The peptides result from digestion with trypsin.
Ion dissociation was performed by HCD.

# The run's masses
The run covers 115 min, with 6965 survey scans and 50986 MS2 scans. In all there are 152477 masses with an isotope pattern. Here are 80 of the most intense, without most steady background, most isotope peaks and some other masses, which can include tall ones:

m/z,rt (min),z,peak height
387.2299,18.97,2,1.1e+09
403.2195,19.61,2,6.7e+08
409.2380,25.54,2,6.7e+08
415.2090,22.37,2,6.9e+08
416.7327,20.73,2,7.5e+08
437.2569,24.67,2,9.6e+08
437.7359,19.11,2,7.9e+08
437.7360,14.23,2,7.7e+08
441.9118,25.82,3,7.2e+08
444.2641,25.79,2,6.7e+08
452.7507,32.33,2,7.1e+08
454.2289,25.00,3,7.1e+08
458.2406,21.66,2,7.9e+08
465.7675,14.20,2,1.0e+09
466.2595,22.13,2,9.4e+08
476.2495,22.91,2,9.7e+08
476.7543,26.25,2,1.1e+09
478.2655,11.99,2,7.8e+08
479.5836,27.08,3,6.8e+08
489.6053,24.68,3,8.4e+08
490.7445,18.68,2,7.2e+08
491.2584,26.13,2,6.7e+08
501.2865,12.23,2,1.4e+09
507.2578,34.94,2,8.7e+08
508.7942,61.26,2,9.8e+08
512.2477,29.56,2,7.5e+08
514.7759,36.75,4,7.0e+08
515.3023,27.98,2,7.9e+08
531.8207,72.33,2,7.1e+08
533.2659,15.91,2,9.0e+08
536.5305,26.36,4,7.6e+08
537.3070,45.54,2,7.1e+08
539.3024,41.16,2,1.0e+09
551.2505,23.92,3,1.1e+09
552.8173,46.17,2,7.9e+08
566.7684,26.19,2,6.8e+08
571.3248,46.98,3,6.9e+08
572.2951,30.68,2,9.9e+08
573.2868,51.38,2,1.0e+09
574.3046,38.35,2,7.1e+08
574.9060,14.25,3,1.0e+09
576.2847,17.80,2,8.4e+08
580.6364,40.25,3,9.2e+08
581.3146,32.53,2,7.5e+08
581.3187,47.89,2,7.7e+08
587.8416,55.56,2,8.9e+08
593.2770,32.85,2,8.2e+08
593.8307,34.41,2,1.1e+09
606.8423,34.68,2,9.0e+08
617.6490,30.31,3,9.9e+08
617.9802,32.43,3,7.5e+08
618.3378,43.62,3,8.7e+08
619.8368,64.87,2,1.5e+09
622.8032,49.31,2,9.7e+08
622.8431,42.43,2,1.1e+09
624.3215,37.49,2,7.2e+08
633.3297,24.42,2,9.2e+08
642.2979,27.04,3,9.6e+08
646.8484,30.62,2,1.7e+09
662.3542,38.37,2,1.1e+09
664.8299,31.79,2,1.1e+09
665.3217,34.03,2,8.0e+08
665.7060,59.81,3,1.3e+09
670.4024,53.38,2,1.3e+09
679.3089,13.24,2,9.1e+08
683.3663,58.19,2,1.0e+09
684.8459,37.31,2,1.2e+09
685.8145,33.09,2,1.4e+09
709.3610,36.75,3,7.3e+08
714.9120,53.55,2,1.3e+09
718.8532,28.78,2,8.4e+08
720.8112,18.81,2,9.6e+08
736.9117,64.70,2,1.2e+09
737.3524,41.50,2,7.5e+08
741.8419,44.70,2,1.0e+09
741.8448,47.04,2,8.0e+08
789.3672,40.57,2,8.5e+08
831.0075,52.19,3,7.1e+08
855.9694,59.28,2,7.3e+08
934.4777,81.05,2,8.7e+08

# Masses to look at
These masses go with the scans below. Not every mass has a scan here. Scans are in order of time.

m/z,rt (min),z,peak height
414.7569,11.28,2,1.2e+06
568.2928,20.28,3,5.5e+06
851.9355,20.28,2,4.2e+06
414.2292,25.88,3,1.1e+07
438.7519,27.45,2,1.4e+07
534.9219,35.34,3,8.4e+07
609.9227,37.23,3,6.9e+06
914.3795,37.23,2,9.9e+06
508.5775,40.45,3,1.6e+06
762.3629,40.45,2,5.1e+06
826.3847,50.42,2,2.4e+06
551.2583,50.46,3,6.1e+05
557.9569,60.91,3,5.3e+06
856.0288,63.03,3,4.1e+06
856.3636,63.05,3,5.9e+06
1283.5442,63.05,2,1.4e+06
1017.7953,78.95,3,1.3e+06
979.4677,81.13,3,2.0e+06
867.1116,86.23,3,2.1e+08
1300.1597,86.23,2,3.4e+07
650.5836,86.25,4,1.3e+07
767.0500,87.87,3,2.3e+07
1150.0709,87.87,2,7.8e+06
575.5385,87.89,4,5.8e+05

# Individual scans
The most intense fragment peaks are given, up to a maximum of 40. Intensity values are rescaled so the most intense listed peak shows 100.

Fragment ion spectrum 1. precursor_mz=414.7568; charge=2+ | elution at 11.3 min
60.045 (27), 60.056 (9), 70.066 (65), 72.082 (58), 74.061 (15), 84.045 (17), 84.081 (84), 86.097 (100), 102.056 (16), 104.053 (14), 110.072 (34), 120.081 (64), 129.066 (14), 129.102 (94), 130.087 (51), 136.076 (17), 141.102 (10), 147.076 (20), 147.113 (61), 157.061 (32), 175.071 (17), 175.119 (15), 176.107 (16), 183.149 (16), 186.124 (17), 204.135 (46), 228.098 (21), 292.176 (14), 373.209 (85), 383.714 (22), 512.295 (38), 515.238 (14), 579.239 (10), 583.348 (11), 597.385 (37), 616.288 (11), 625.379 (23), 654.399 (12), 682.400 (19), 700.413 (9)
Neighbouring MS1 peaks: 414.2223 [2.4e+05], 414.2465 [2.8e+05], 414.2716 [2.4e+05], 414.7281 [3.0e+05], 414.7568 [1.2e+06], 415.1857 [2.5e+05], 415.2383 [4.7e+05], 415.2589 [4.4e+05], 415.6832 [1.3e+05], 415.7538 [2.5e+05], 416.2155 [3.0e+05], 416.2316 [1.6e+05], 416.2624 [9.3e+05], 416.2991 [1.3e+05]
Likeliest peptide: RQGLGLGK
Posterior probability: 90%
Assigned peaks: 147.113 y1 +K, 204.135 y2 +G, 512.295 b5, 625.379 b6 +L, 682.400 b7 +G, 129.102 y1-H2O, 130.087 y1-NH3, 186.124 y2-H2O, 597.385 a6, 84.045 immonium Q-NH3, 84.081 immonium K-NH3, 86.097 immonium L/I

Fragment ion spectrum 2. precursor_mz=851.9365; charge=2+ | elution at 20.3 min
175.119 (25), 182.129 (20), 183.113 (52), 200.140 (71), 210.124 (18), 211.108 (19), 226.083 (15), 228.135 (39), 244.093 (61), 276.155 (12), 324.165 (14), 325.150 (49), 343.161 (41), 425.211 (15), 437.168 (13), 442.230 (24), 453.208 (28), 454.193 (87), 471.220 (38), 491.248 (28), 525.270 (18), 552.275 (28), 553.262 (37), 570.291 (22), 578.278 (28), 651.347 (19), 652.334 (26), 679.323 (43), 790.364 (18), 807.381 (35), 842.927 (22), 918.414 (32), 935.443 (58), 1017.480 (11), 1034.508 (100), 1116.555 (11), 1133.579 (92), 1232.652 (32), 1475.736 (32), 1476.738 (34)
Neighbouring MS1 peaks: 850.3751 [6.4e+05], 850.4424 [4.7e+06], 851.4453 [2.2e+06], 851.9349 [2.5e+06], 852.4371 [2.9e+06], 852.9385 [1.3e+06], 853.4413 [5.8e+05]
Likeliest peptide: QVNEVVVQQTSSQEK
Posterior probability: 99%
Assigned peaks: 276.155 y2 +EK, 491.248 y4 +SQ, 578.278 y5 +S, 679.323 y6 +T, 807.381 y7 +Q, 935.443 y8 +Q, 1034.508 y9 +V, 1133.579 y10 +V, 1232.652 y11 +V, 1475.736 y13 +NE, 228.135 b2 +QV, 471.220 b4 +NE, 570.291 b5 +V, 790.364 y7-NH3, 918.414 y8-NH3, 1017.480 y9-NH3, 1116.555 y10-NH3, 210.124 b2-H2O, 211.108 b2-NH3, 324.165 b3-H2O, 325.150 b3-NH3, 453.208 b4-H2O, 454.193 b4-NH3, 552.275 b5-H2O, 553.262 b5-NH3, 651.347 b6-H2O, 652.334 b6-NH3, 200.140 a2, 842.927 prec-H2O++, 226.083 internal-NE-H2O, 244.093 internal-NE, 343.161 internal-VNE, 442.230 internal-VNEV, 1476.738 y13 13C

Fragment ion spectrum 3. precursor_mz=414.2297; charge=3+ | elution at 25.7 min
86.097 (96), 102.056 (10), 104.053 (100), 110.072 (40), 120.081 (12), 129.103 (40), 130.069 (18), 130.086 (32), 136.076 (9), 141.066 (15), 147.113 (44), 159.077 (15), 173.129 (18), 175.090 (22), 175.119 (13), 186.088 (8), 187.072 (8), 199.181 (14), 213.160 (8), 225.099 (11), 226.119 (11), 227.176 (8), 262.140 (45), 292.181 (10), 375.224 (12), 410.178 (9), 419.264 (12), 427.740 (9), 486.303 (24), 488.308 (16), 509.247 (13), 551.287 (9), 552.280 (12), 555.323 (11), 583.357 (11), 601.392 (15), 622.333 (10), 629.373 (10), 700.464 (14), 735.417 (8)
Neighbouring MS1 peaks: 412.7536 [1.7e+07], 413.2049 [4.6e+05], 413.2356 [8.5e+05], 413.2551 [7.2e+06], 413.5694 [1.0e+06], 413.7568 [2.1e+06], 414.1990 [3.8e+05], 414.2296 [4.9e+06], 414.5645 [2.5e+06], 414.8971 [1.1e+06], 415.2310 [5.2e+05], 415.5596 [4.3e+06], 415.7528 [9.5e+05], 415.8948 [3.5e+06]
Likeliest peptide: MANSHVILIDK
Posterior probability: 99%
Assigned peaks: 147.113 y1 +K, 262.140 y2 +D, 375.224 y3 +I, 488.308 y4 +L, 601.392 y5 +I, 700.464 y6 +V, 419.264 y7++ +H, 555.323 y10++ +ANS, 129.103 y1-H2O, 130.086 y1-NH3, 175.090 a2, 186.088 internal-AN, 199.181 internal-IL-CO, 213.160 internal-VI, 225.099 internal-SH, 227.176 internal-IL, 410.178 internal-ANSH, 86.097 immonium L/I, 104.053 immonium M, 110.072 immonium H

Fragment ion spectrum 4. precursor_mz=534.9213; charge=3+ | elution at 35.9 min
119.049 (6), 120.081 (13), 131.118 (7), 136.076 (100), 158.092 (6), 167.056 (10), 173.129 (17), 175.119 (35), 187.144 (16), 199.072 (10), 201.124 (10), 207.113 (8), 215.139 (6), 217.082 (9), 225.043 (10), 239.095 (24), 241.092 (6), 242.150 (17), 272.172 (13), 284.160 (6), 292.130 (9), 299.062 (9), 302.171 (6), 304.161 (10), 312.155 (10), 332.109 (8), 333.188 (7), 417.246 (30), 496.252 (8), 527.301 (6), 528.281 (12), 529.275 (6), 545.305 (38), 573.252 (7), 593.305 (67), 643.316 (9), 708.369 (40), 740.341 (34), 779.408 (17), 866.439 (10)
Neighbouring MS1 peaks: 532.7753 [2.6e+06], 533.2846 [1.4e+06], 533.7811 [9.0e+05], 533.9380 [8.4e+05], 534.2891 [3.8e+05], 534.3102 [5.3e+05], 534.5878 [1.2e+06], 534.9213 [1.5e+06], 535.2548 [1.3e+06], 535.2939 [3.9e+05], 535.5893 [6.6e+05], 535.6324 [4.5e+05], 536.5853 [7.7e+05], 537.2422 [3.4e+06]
Likeliest peptide: none found
Seems to contain ions of: IQSEDYSAYQIER/3 at m/z 534.59, with 175.119 y1, 242.150 b2, 304.161 y2, 417.246 y3, 545.305 y4, 573.252 b5, 708.369 y5, 779.408 y6, 866.439 y7

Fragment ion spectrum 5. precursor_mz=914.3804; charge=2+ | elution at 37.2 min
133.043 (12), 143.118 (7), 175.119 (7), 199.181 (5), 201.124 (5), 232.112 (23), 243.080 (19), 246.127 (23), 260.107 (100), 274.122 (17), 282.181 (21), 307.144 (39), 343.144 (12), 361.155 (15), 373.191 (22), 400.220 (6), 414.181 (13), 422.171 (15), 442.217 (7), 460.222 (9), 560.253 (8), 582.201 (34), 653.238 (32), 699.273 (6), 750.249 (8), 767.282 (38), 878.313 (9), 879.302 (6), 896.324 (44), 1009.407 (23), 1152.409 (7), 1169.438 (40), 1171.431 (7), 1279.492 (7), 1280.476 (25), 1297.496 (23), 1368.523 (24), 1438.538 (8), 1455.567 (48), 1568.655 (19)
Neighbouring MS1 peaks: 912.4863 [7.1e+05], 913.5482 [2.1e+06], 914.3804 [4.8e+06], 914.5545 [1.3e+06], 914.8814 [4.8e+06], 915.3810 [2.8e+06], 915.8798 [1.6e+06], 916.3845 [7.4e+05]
Likeliest peptide: VC[Carbamidomethyl]LSAQC[Carbamidomethyl]IENAC[Carbamidomethyl]DC[Carbamidomethyl]K
Posterior probability: 99%
Assigned peaks: 307.144 y2 +C[Carbamidomethyl]K, 422.171 y3 +D, 582.201 y4 +C[Carbamidomethyl], 653.238 y5 +A, 767.282 y6 +N, 896.324 y7 +E, 1009.407 y8 +I, 1169.438 y9 +C[Carbamidomethyl], 1297.496 y10 +Q, 1368.523 y11 +A, 1455.567 y12 +S, 1568.655 y13 +L, 260.107 b2 +VC[Carbamidomethyl], 373.191 b3 +L, 460.222 b4 +S, 750.249 y6-NH3, 878.313 y7-H2O, 879.302 y7-NH3, 1152.409 y9-NH3, 1279.492 y10-H2O, 1280.476 y10-NH3, 1438.538 y12-NH3, 442.217 b4-H2O, 232.112 a2, 201.124 internal-LS, 246.127 internal-C[Carbamidomethyl]L-CO, 274.122 internal-C[Carbamidomethyl]L, 343.144 internal-C[Carbamidomethyl]LS-H2O, 361.155 internal-C[Carbamidomethyl]LS, 400.220 internal-LSAQ, 133.043 immonium C(cam)

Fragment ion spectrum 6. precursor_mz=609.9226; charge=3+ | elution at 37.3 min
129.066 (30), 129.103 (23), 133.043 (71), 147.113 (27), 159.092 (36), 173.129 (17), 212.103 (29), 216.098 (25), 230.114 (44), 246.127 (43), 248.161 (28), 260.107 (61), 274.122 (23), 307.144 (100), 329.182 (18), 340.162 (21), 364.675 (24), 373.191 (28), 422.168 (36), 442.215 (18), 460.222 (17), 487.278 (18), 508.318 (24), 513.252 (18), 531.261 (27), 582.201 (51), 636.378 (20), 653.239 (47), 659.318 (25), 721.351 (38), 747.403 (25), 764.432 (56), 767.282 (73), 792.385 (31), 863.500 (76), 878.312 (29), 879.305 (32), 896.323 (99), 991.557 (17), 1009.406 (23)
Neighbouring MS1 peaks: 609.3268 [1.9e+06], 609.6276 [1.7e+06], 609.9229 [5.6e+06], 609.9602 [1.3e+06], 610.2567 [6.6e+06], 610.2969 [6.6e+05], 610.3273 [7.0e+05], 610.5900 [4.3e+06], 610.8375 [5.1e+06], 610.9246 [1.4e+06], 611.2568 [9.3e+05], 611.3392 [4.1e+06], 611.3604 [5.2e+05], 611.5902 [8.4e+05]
The same neutral mass as scan 5, at another charge and at about the same time. Shared peaks include scan 5's b4, y2, y3, y4, y5, y6, y7 and y8.
Likeliest peptide: VC[Carbamidomethyl]LSAQC[Carbamidomethyl]IENAC[Carbamidomethyl]DC[Carbamidomethyl]K
Posterior probability: 99%
Assigned peaks: 147.113 y1 +K, 307.144 y2 +C[Carbamidomethyl], 422.168 y3 +D, 582.201 y4 +C[Carbamidomethyl], 653.239 y5 +A, 767.282 y6 +N, 896.323 y7 +E, 1009.406 y8 +I, 260.107 b2 +VC[Carbamidomethyl], 373.191 b3 +L, 460.222 b4 +S, 531.261 b5 +A, 659.318 b6 +Q, 129.103 y1-H2O, 878.312 y7-H2O, 879.305 y7-NH3, 442.215 b4-H2O, 513.252 b5-H2O, 246.127 internal-C[Carbamidomethyl]L-CO, 274.122 internal-C[Carbamidomethyl]L, 133.043 immonium C(cam)
Likely interfering peptide: GATQVQQFLTK/2 at m/z 610.84, with 129.066 b2, 230.114 b3, 248.161 y2, 764.432 y6, 863.500 y7, 991.557 y8

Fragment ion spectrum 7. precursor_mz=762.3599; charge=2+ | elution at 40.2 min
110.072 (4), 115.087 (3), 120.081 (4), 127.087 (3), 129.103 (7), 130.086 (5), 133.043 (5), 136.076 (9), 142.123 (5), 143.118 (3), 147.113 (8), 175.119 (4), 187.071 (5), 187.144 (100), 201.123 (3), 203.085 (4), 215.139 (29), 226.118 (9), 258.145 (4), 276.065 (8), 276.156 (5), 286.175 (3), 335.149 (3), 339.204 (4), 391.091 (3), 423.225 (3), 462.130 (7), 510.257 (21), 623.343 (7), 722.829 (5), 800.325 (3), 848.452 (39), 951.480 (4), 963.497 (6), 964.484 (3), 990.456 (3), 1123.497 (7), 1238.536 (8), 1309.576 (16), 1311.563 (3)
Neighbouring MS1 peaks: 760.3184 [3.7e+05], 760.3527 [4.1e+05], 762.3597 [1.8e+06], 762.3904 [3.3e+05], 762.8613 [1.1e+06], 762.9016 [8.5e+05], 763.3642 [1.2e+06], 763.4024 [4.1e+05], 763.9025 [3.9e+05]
Likeliest peptide: TIADC[Carbamidomethyl]DPQISFEK
Posterior probability: 99%
Assigned peaks: 147.113 y1 +K, 276.156 y2 +E, 423.225 y3 +F, 510.257 y4 +S, 623.343 y5 +I, 848.452 y7 +PQ, 1238.536 y10 +DC[Carbamidomethyl]D, 1309.576 y11 +A, 215.139 b2 +TI, 286.175 b3 +A, 129.103 y1-H2O, 130.086 y1-NH3, 258.145 y2-H2O, 187.144 a2, 187.071 internal-AD, 201.123 internal-IS, 226.118 internal-PQ, 276.065 internal-DC[Carbamidomethyl], 339.204 internal-PQI, 391.091 internal-DC[Carbamidomethyl]D, 462.130 internal-ADC[Carbamidomethyl]D, 120.081 immonium F, 133.043 immonium C(cam)

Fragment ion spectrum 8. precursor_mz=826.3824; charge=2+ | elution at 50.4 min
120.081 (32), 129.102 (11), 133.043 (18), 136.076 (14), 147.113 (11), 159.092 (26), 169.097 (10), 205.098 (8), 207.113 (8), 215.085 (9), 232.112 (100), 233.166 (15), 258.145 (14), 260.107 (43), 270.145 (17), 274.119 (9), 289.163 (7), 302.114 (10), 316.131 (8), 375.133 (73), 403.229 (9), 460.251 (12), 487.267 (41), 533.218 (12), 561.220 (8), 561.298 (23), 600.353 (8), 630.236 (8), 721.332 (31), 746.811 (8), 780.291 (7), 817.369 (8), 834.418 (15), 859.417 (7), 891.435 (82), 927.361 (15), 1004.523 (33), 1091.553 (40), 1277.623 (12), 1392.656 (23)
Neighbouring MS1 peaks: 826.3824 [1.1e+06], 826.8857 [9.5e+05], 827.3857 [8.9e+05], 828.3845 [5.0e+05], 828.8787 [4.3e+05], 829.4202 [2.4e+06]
Likeliest peptide: C[Carbamidomethyl]VDWSIGLC[Carbamidomethyl]TGGAQK
Posterior probability: 99%
Assigned peaks: 147.113 y1 +K, 403.229 y4 +GAQ, 460.251 y5 +G, 561.298 y6 +T, 721.332 y7 +C[Carbamidomethyl], 834.418 y8 +L, 891.435 y9 +G, 1004.523 y10 +I, 1091.553 y11 +S, 1277.623 y12 +W, 1392.656 y13 +D, 260.107 b2 +C[Carbamidomethyl]V, 375.133 b3 +D, 561.220 b4 +W, 129.102 y1-H2O, 258.145 y2-NH3, 630.236 b5-H2O, 133.043 a1, 232.112 a2, 533.218 a4, 817.369 prec-H2O++, 274.119 internal-WS, 302.114 internal-DW, 159.092 immonium W

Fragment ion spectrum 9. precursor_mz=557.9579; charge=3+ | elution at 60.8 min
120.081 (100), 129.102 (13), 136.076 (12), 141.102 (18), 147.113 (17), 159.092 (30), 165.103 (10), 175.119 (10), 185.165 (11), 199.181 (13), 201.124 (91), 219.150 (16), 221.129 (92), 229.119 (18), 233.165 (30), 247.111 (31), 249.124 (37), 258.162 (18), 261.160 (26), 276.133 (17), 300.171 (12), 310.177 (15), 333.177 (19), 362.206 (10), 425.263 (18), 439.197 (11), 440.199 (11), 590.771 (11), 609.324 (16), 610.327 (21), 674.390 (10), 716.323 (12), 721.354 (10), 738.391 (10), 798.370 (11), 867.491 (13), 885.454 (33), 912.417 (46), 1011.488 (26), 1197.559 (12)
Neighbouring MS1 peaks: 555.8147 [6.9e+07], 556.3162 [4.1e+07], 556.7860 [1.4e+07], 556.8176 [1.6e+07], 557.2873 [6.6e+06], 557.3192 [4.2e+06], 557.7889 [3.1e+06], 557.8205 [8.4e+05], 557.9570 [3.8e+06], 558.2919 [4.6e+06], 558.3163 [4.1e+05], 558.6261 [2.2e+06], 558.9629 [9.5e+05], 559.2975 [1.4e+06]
Likeliest peptide: TFLIWVNEEDHLR
Posterior probability: 99%
Assigned peaks: 175.119 y1 +R, 425.263 y3 +HL, 798.370 y6 +EED, 912.417 y7 +N, 1011.488 y8 +V, 1197.559 y9 +W, 249.124 b2 +TF, 362.206 b3 +L, 590.771 y9-NH3++, 221.129 a2, 233.165 internal-FL-CO, 261.160 internal-FL, 300.171 internal-IW, 120.081 immonium F, 159.092 immonium W

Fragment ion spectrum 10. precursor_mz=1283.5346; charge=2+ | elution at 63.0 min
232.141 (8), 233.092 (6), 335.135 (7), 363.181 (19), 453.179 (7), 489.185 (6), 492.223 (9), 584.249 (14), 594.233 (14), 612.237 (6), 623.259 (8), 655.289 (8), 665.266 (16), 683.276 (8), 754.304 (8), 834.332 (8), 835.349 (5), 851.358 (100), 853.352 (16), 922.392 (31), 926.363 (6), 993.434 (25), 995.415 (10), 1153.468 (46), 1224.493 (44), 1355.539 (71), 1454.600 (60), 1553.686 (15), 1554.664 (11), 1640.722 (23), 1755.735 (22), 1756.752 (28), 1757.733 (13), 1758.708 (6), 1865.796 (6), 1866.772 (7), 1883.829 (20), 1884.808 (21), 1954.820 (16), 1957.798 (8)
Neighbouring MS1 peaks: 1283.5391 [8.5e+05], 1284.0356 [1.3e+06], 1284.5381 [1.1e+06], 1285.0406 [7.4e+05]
Likeliest peptide: GGYGGGYAQDSVVMAC[Carbamidomethyl]AAPMMEMGR
Posterior probability: 99%
Assigned peaks: 232.141 y2 +GR, 363.181 y3 +M, 492.223 y4 +E, 623.259 y5 +M, 754.304 y6 +M, 851.358 y7 +P, 922.392 y8 +A, 993.434 y9 +A, 1153.468 y10 +C[Carbamidomethyl], 1224.493 y11 +A, 1355.539 y12 +M, 1454.600 y13 +V, 1553.686 y14 +V, 1640.722 y15 +S, 1755.735 y16 +D, 1883.829 y17 +Q, 1954.820 y18 +A, 335.135 b4, 612.237 b7 +GGY, 683.276 b8 +A, 926.363 b10 +QD, 834.332 y7-NH3, 1865.796 y17-H2O, 1866.772 y17-NH3, 594.233 b7-H2O, 665.266 b8-H2O, 584.249 a7, 489.185 internal-PMME, 1756.752 y16 13C

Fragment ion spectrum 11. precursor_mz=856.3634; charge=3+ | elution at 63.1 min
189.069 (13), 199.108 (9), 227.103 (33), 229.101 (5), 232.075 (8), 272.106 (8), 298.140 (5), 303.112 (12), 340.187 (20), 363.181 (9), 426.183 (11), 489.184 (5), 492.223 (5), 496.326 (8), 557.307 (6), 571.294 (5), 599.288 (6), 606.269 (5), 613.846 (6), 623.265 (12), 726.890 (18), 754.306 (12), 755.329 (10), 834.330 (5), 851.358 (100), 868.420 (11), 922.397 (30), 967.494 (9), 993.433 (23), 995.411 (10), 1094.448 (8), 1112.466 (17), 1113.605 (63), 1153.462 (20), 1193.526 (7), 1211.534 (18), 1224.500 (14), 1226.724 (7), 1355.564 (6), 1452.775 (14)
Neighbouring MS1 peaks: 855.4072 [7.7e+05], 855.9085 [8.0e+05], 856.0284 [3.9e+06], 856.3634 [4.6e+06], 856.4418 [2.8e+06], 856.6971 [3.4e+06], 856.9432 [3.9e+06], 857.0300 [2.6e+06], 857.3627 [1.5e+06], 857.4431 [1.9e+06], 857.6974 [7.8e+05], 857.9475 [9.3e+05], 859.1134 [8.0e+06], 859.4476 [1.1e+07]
Likeliest peptide: GGYGGGYAQDSVVMAC[Carbamidomethyl]AAPMMEMGR with an M+1 precursor
Posterior probability: 90%
Assigned peaks: 363.181 y3 +MGR, 492.223 y4 +E, 623.265 y5 +M, 754.306 y6 +M, 851.358 y7 +P, 426.183 y7++, 922.397 y8 +A, 993.433 y9 +A, 1153.462 y10 +C[Carbamidomethyl], 1224.500 y11 +A, 1112.466 b12, 1211.534 b13 +V, 834.330 y7-NH3, 1094.448 b12-H2O, 1193.526 b13-H2O, 189.069 internal-MG, 229.101 internal-PM, 232.075 internal-AC[Carbamidomethyl], 303.112 internal-AC[Carbamidomethyl]A, 489.184 internal-PMME

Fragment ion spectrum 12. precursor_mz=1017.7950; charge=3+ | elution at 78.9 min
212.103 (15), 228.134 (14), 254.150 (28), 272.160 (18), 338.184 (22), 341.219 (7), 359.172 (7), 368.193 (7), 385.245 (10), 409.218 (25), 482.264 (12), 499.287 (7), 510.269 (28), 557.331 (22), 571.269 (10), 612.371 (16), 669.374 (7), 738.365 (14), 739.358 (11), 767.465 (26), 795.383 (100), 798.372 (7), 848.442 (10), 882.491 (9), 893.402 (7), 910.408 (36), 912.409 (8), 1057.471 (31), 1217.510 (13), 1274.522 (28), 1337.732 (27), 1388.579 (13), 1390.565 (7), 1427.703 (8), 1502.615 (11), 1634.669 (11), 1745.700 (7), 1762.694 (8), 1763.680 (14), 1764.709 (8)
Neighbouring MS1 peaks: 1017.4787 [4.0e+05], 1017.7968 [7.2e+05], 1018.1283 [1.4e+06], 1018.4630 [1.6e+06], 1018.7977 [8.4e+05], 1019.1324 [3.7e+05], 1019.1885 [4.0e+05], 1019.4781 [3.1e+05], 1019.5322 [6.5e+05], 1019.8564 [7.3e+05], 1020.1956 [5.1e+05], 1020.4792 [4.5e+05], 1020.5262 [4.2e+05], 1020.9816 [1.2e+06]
Likeliest peptide: ASIINISSTMASIEMNNGC[Carbamidomethyl]FDGPMTAYR
Posterior probability: 99%
Assigned peaks: 338.184 y2 +YR, 409.218 y3 +A, 510.269 y4 +T, 738.365 y6 +PM, 795.383 y7 +G, 910.408 y8 +D, 1057.471 y9 +F, 1217.510 y10 +C[Carbamidomethyl], 1274.522 y11 +G, 1388.579 y12 +N, 1502.615 y13 +N, 1762.694 y15 +EM, 272.160 b3 +ASI, 385.245 b4 +I, 499.287 b5 +N, 612.371 b6 +I, 254.150 b3-H2O, 482.264 b5-NH3, 228.134 internal-IN, 341.219 internal-IIN

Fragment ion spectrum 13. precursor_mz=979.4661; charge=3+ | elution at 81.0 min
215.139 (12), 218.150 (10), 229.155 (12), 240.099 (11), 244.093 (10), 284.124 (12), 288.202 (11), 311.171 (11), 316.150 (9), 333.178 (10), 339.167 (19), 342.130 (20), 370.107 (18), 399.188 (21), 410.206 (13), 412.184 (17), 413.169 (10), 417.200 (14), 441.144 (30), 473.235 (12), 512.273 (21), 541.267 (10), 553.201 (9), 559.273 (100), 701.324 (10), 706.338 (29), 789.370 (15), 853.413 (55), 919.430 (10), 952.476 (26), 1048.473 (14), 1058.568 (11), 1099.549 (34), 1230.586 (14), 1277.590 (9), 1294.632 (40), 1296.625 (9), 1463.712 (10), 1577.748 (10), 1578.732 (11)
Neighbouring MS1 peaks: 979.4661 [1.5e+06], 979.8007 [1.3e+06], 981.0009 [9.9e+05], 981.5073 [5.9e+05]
Likeliest peptide: SDLTILVAHNDDPADQMFVFFPEDAK with an M+1 precursor
Posterior probability: 85%
Runners-up: SDLTILVAHNDDPADQ[Deamidated]MFVFFPEDAK (prob. 5%)
The 1 Da shift has two readings: isotope or deamidation.
Assigned peaks, assuming the first: 218.150 y2 +AK, 333.178 y3 +D, 559.273 y5 +PE, 706.338 y6 +F, 853.413 y7 +F, 952.476 y8 +V, 1099.549 y9 +F, 1230.586 y10 +M, 316.150 b3 +SDL, 417.200 b4 +T, 1294.632 b12, 1577.748 b15 +PAD, 789.370 b15++, 541.267 y5-H2O, 399.188 b4-H2O, 512.273 b5-H2O, 1277.590 b12-NH3, 215.139 internal-LT, 244.093 internal-DQ, 284.124 internal-DPA, 342.130 internal-PED, 412.184 internal-PADQ, 413.169 internal-PEDA

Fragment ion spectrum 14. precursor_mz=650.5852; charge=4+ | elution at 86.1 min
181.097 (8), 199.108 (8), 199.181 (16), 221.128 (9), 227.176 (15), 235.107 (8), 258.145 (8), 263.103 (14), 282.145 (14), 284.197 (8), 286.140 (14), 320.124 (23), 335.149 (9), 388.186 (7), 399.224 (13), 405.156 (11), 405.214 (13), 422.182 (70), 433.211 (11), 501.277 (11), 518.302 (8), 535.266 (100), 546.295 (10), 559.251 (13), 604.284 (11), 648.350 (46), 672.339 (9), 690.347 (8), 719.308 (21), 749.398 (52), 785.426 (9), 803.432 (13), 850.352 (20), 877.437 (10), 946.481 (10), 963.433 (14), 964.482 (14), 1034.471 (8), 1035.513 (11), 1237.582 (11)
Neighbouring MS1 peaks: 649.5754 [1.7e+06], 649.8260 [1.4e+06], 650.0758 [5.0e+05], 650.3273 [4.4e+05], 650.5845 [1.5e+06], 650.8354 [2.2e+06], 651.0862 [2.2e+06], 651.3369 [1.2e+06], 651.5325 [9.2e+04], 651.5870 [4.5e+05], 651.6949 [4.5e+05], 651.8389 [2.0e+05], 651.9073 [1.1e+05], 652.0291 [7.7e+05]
Likeliest peptide: FDGLLLSGLPTTFSDASQTLISC[Carbamidomethyl]R
Posterior probability: 99%
Assigned peaks: 335.149 y2 +C[Carbamidomethyl]R, 422.182 y3 +S, 535.266 y4 +I, 648.350 y5 +L, 749.398 y6 +T, 964.482 y8 +SQ, 1237.582 y11 +SDA, 263.103 b2 +FD, 320.124 b3 +G, 433.211 b4 +L, 546.295 b5 +L, 803.432 b8 +LSG, 405.156 y3-NH3, 946.481 y8-H2O, 785.426 b8-H2O, 235.107 a2, 405.214 a4, 181.097 internal-PT-H2O, 199.108 internal-PT, 199.181 internal-LL-CO, 227.176 internal-LL, 258.145 internal-LSG, 284.197 internal-GLL, 286.140 internal-DGL, 399.224 internal-DGLL

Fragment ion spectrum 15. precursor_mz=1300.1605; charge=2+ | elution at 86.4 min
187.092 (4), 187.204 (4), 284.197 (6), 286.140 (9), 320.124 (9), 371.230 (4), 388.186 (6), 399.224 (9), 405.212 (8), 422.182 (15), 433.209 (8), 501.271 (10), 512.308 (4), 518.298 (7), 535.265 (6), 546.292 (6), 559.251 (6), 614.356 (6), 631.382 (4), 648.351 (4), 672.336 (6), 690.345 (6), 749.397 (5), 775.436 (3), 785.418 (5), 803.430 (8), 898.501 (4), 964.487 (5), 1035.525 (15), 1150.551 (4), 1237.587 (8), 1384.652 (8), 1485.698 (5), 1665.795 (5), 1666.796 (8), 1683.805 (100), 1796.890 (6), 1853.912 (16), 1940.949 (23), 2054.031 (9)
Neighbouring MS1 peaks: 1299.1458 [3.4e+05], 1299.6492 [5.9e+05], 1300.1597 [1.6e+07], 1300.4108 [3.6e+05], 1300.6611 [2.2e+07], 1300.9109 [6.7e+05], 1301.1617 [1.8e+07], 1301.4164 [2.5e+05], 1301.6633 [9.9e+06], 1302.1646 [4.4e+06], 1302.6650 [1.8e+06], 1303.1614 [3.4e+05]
The same neutral mass as scan 14, at another charge and at about the same time. Recurring here: that scan's b5, b8, y3, y4, y5, y6, y8 and y11.
Likeliest peptide: FDGLLLSGLPTTFSDASQTLISC[Carbamidomethyl]R
Posterior probability: 99%
Assigned peaks: 422.182 y3 +SC[Carbamidomethyl]R, 535.265 y4 +I, 648.351 y5 +L, 749.397 y6 +T, 964.487 y8 +SQ, 1035.525 y9 +A, 1150.551 y10 +D, 1237.587 y11 +S, 1384.652 y12 +F, 1485.698 y13 +T, 1683.805 y15 +PT, 1796.890 y16 +L, 1853.912 y17 +G, 1940.949 y18 +S, 2054.031 y19 +L, 320.124 b3 +FDG, 433.209 b4 +L, 546.292 b5 +L, 803.430 b8 +LSG, 1665.795 y15-H2O, 785.418 b8-H2O, 898.501 b9-H2O, 405.212 a4, 518.298 a5, 775.436 a8, 284.197 internal-GLL, 286.140 internal-DGL, 371.230 internal-LLSG, 399.224 internal-DGLL, 1666.796 y15-H2O 13C

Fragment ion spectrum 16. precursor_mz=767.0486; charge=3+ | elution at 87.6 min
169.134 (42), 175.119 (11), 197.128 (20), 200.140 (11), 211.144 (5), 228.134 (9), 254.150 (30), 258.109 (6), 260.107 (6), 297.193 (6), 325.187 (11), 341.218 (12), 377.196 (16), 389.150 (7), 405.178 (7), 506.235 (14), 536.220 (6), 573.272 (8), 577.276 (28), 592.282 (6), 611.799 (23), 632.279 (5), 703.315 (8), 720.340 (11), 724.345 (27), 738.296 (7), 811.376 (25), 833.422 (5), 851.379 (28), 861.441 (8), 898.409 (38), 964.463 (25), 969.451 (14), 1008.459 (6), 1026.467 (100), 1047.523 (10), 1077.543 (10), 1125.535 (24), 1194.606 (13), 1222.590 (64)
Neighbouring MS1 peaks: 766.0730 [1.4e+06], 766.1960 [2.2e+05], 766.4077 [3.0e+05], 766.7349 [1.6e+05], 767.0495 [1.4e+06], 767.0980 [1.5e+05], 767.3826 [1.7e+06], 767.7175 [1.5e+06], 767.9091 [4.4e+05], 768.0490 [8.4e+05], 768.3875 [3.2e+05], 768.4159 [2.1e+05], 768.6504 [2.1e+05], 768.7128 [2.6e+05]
Likeliest peptide: LAMQEFMILPVGASSFAEAMR
Posterior probability: 99%
Assigned peaks: 175.119 y1 +R, 377.196 y3 +AM, 506.235 y4 +E, 577.276 y5 +A, 724.345 y6 +F, 811.376 y7 +S, 898.409 y8 +S, 969.451 y9 +A, 1026.467 y10 +G, 1125.535 y11 +V, 1222.590 y12 +P, 611.799 y12++, 573.272 b5, 720.340 b6 +F, 851.379 b7 +M, 964.463 b8 +I, 1077.543 b9 +L, 1008.459 y10-H2O, 703.315 b6-NH3, 169.134 internal-PV-CO, 197.128 internal-PV, 211.144 internal-LP, 228.134 internal-VGA, 254.150 internal-PVG, 258.109 internal-QE, 260.107 internal-MQ, 325.187 internal-PVGA, 389.150 internal-MQE, 405.178 internal-QEF, 536.220 internal-MQEF

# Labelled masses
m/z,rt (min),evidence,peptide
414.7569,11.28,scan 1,RQGLGLGK
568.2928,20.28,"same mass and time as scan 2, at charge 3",QVNEVVVQQTSSQEK
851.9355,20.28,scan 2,QVNEVVVQQTSSQEK
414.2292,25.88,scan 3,MANSHVILIDK
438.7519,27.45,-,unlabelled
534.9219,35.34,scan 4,unlabelled
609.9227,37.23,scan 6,VC[Carbamidomethyl]LSAQC[Carbamidomethyl]IENAC[Carbamidomethyl]DC[Carbamidomethyl]K
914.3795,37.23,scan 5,VC[Carbamidomethyl]LSAQC[Carbamidomethyl]IENAC[Carbamidomethyl]DC[Carbamidomethyl]K
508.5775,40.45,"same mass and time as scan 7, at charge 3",TIADC[Carbamidomethyl]DPQISFEK
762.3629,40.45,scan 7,TIADC[Carbamidomethyl]DPQISFEK
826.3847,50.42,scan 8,C[Carbamidomethyl]VDWSIGLC[Carbamidomethyl]TGGAQK
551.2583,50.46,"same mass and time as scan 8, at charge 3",C[Carbamidomethyl]VDWSIGLC[Carbamidomethyl]TGGAQK
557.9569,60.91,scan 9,TFLIWVNEEDHLR
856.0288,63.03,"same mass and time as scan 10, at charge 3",GGYGGGYAQDSVVMAC[Carbamidomethyl]AAPMMEMGR
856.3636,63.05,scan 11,GGYGGGYAQDSVVMAC[Carbamidomethyl]AAPMMEMGR with an M+1 precursor
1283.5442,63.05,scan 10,GGYGGGYAQDSVVMAC[Carbamidomethyl]AAPMMEMGR
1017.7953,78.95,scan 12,ASIINISSTMASIEMNNGC[Carbamidomethyl]FDGPMTAYR
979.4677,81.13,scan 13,SDLTILVAHNDDPADQMFVFFPEDAK with an M+1 precursor
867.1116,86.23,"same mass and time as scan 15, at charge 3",FDGLLLSGLPTTFSDASQTLISC[Carbamidomethyl]R
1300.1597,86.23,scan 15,FDGLLLSGLPTTFSDASQTLISC[Carbamidomethyl]R
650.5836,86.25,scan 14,FDGLLLSGLPTTFSDASQTLISC[Carbamidomethyl]R
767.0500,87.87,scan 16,LAMQEFMILPVGASSFAEAMR
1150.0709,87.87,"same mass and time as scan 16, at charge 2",LAMQEFMILPVGASSFAEAMR
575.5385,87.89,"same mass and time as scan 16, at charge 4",LAMQEFMILPVGASSFAEAMR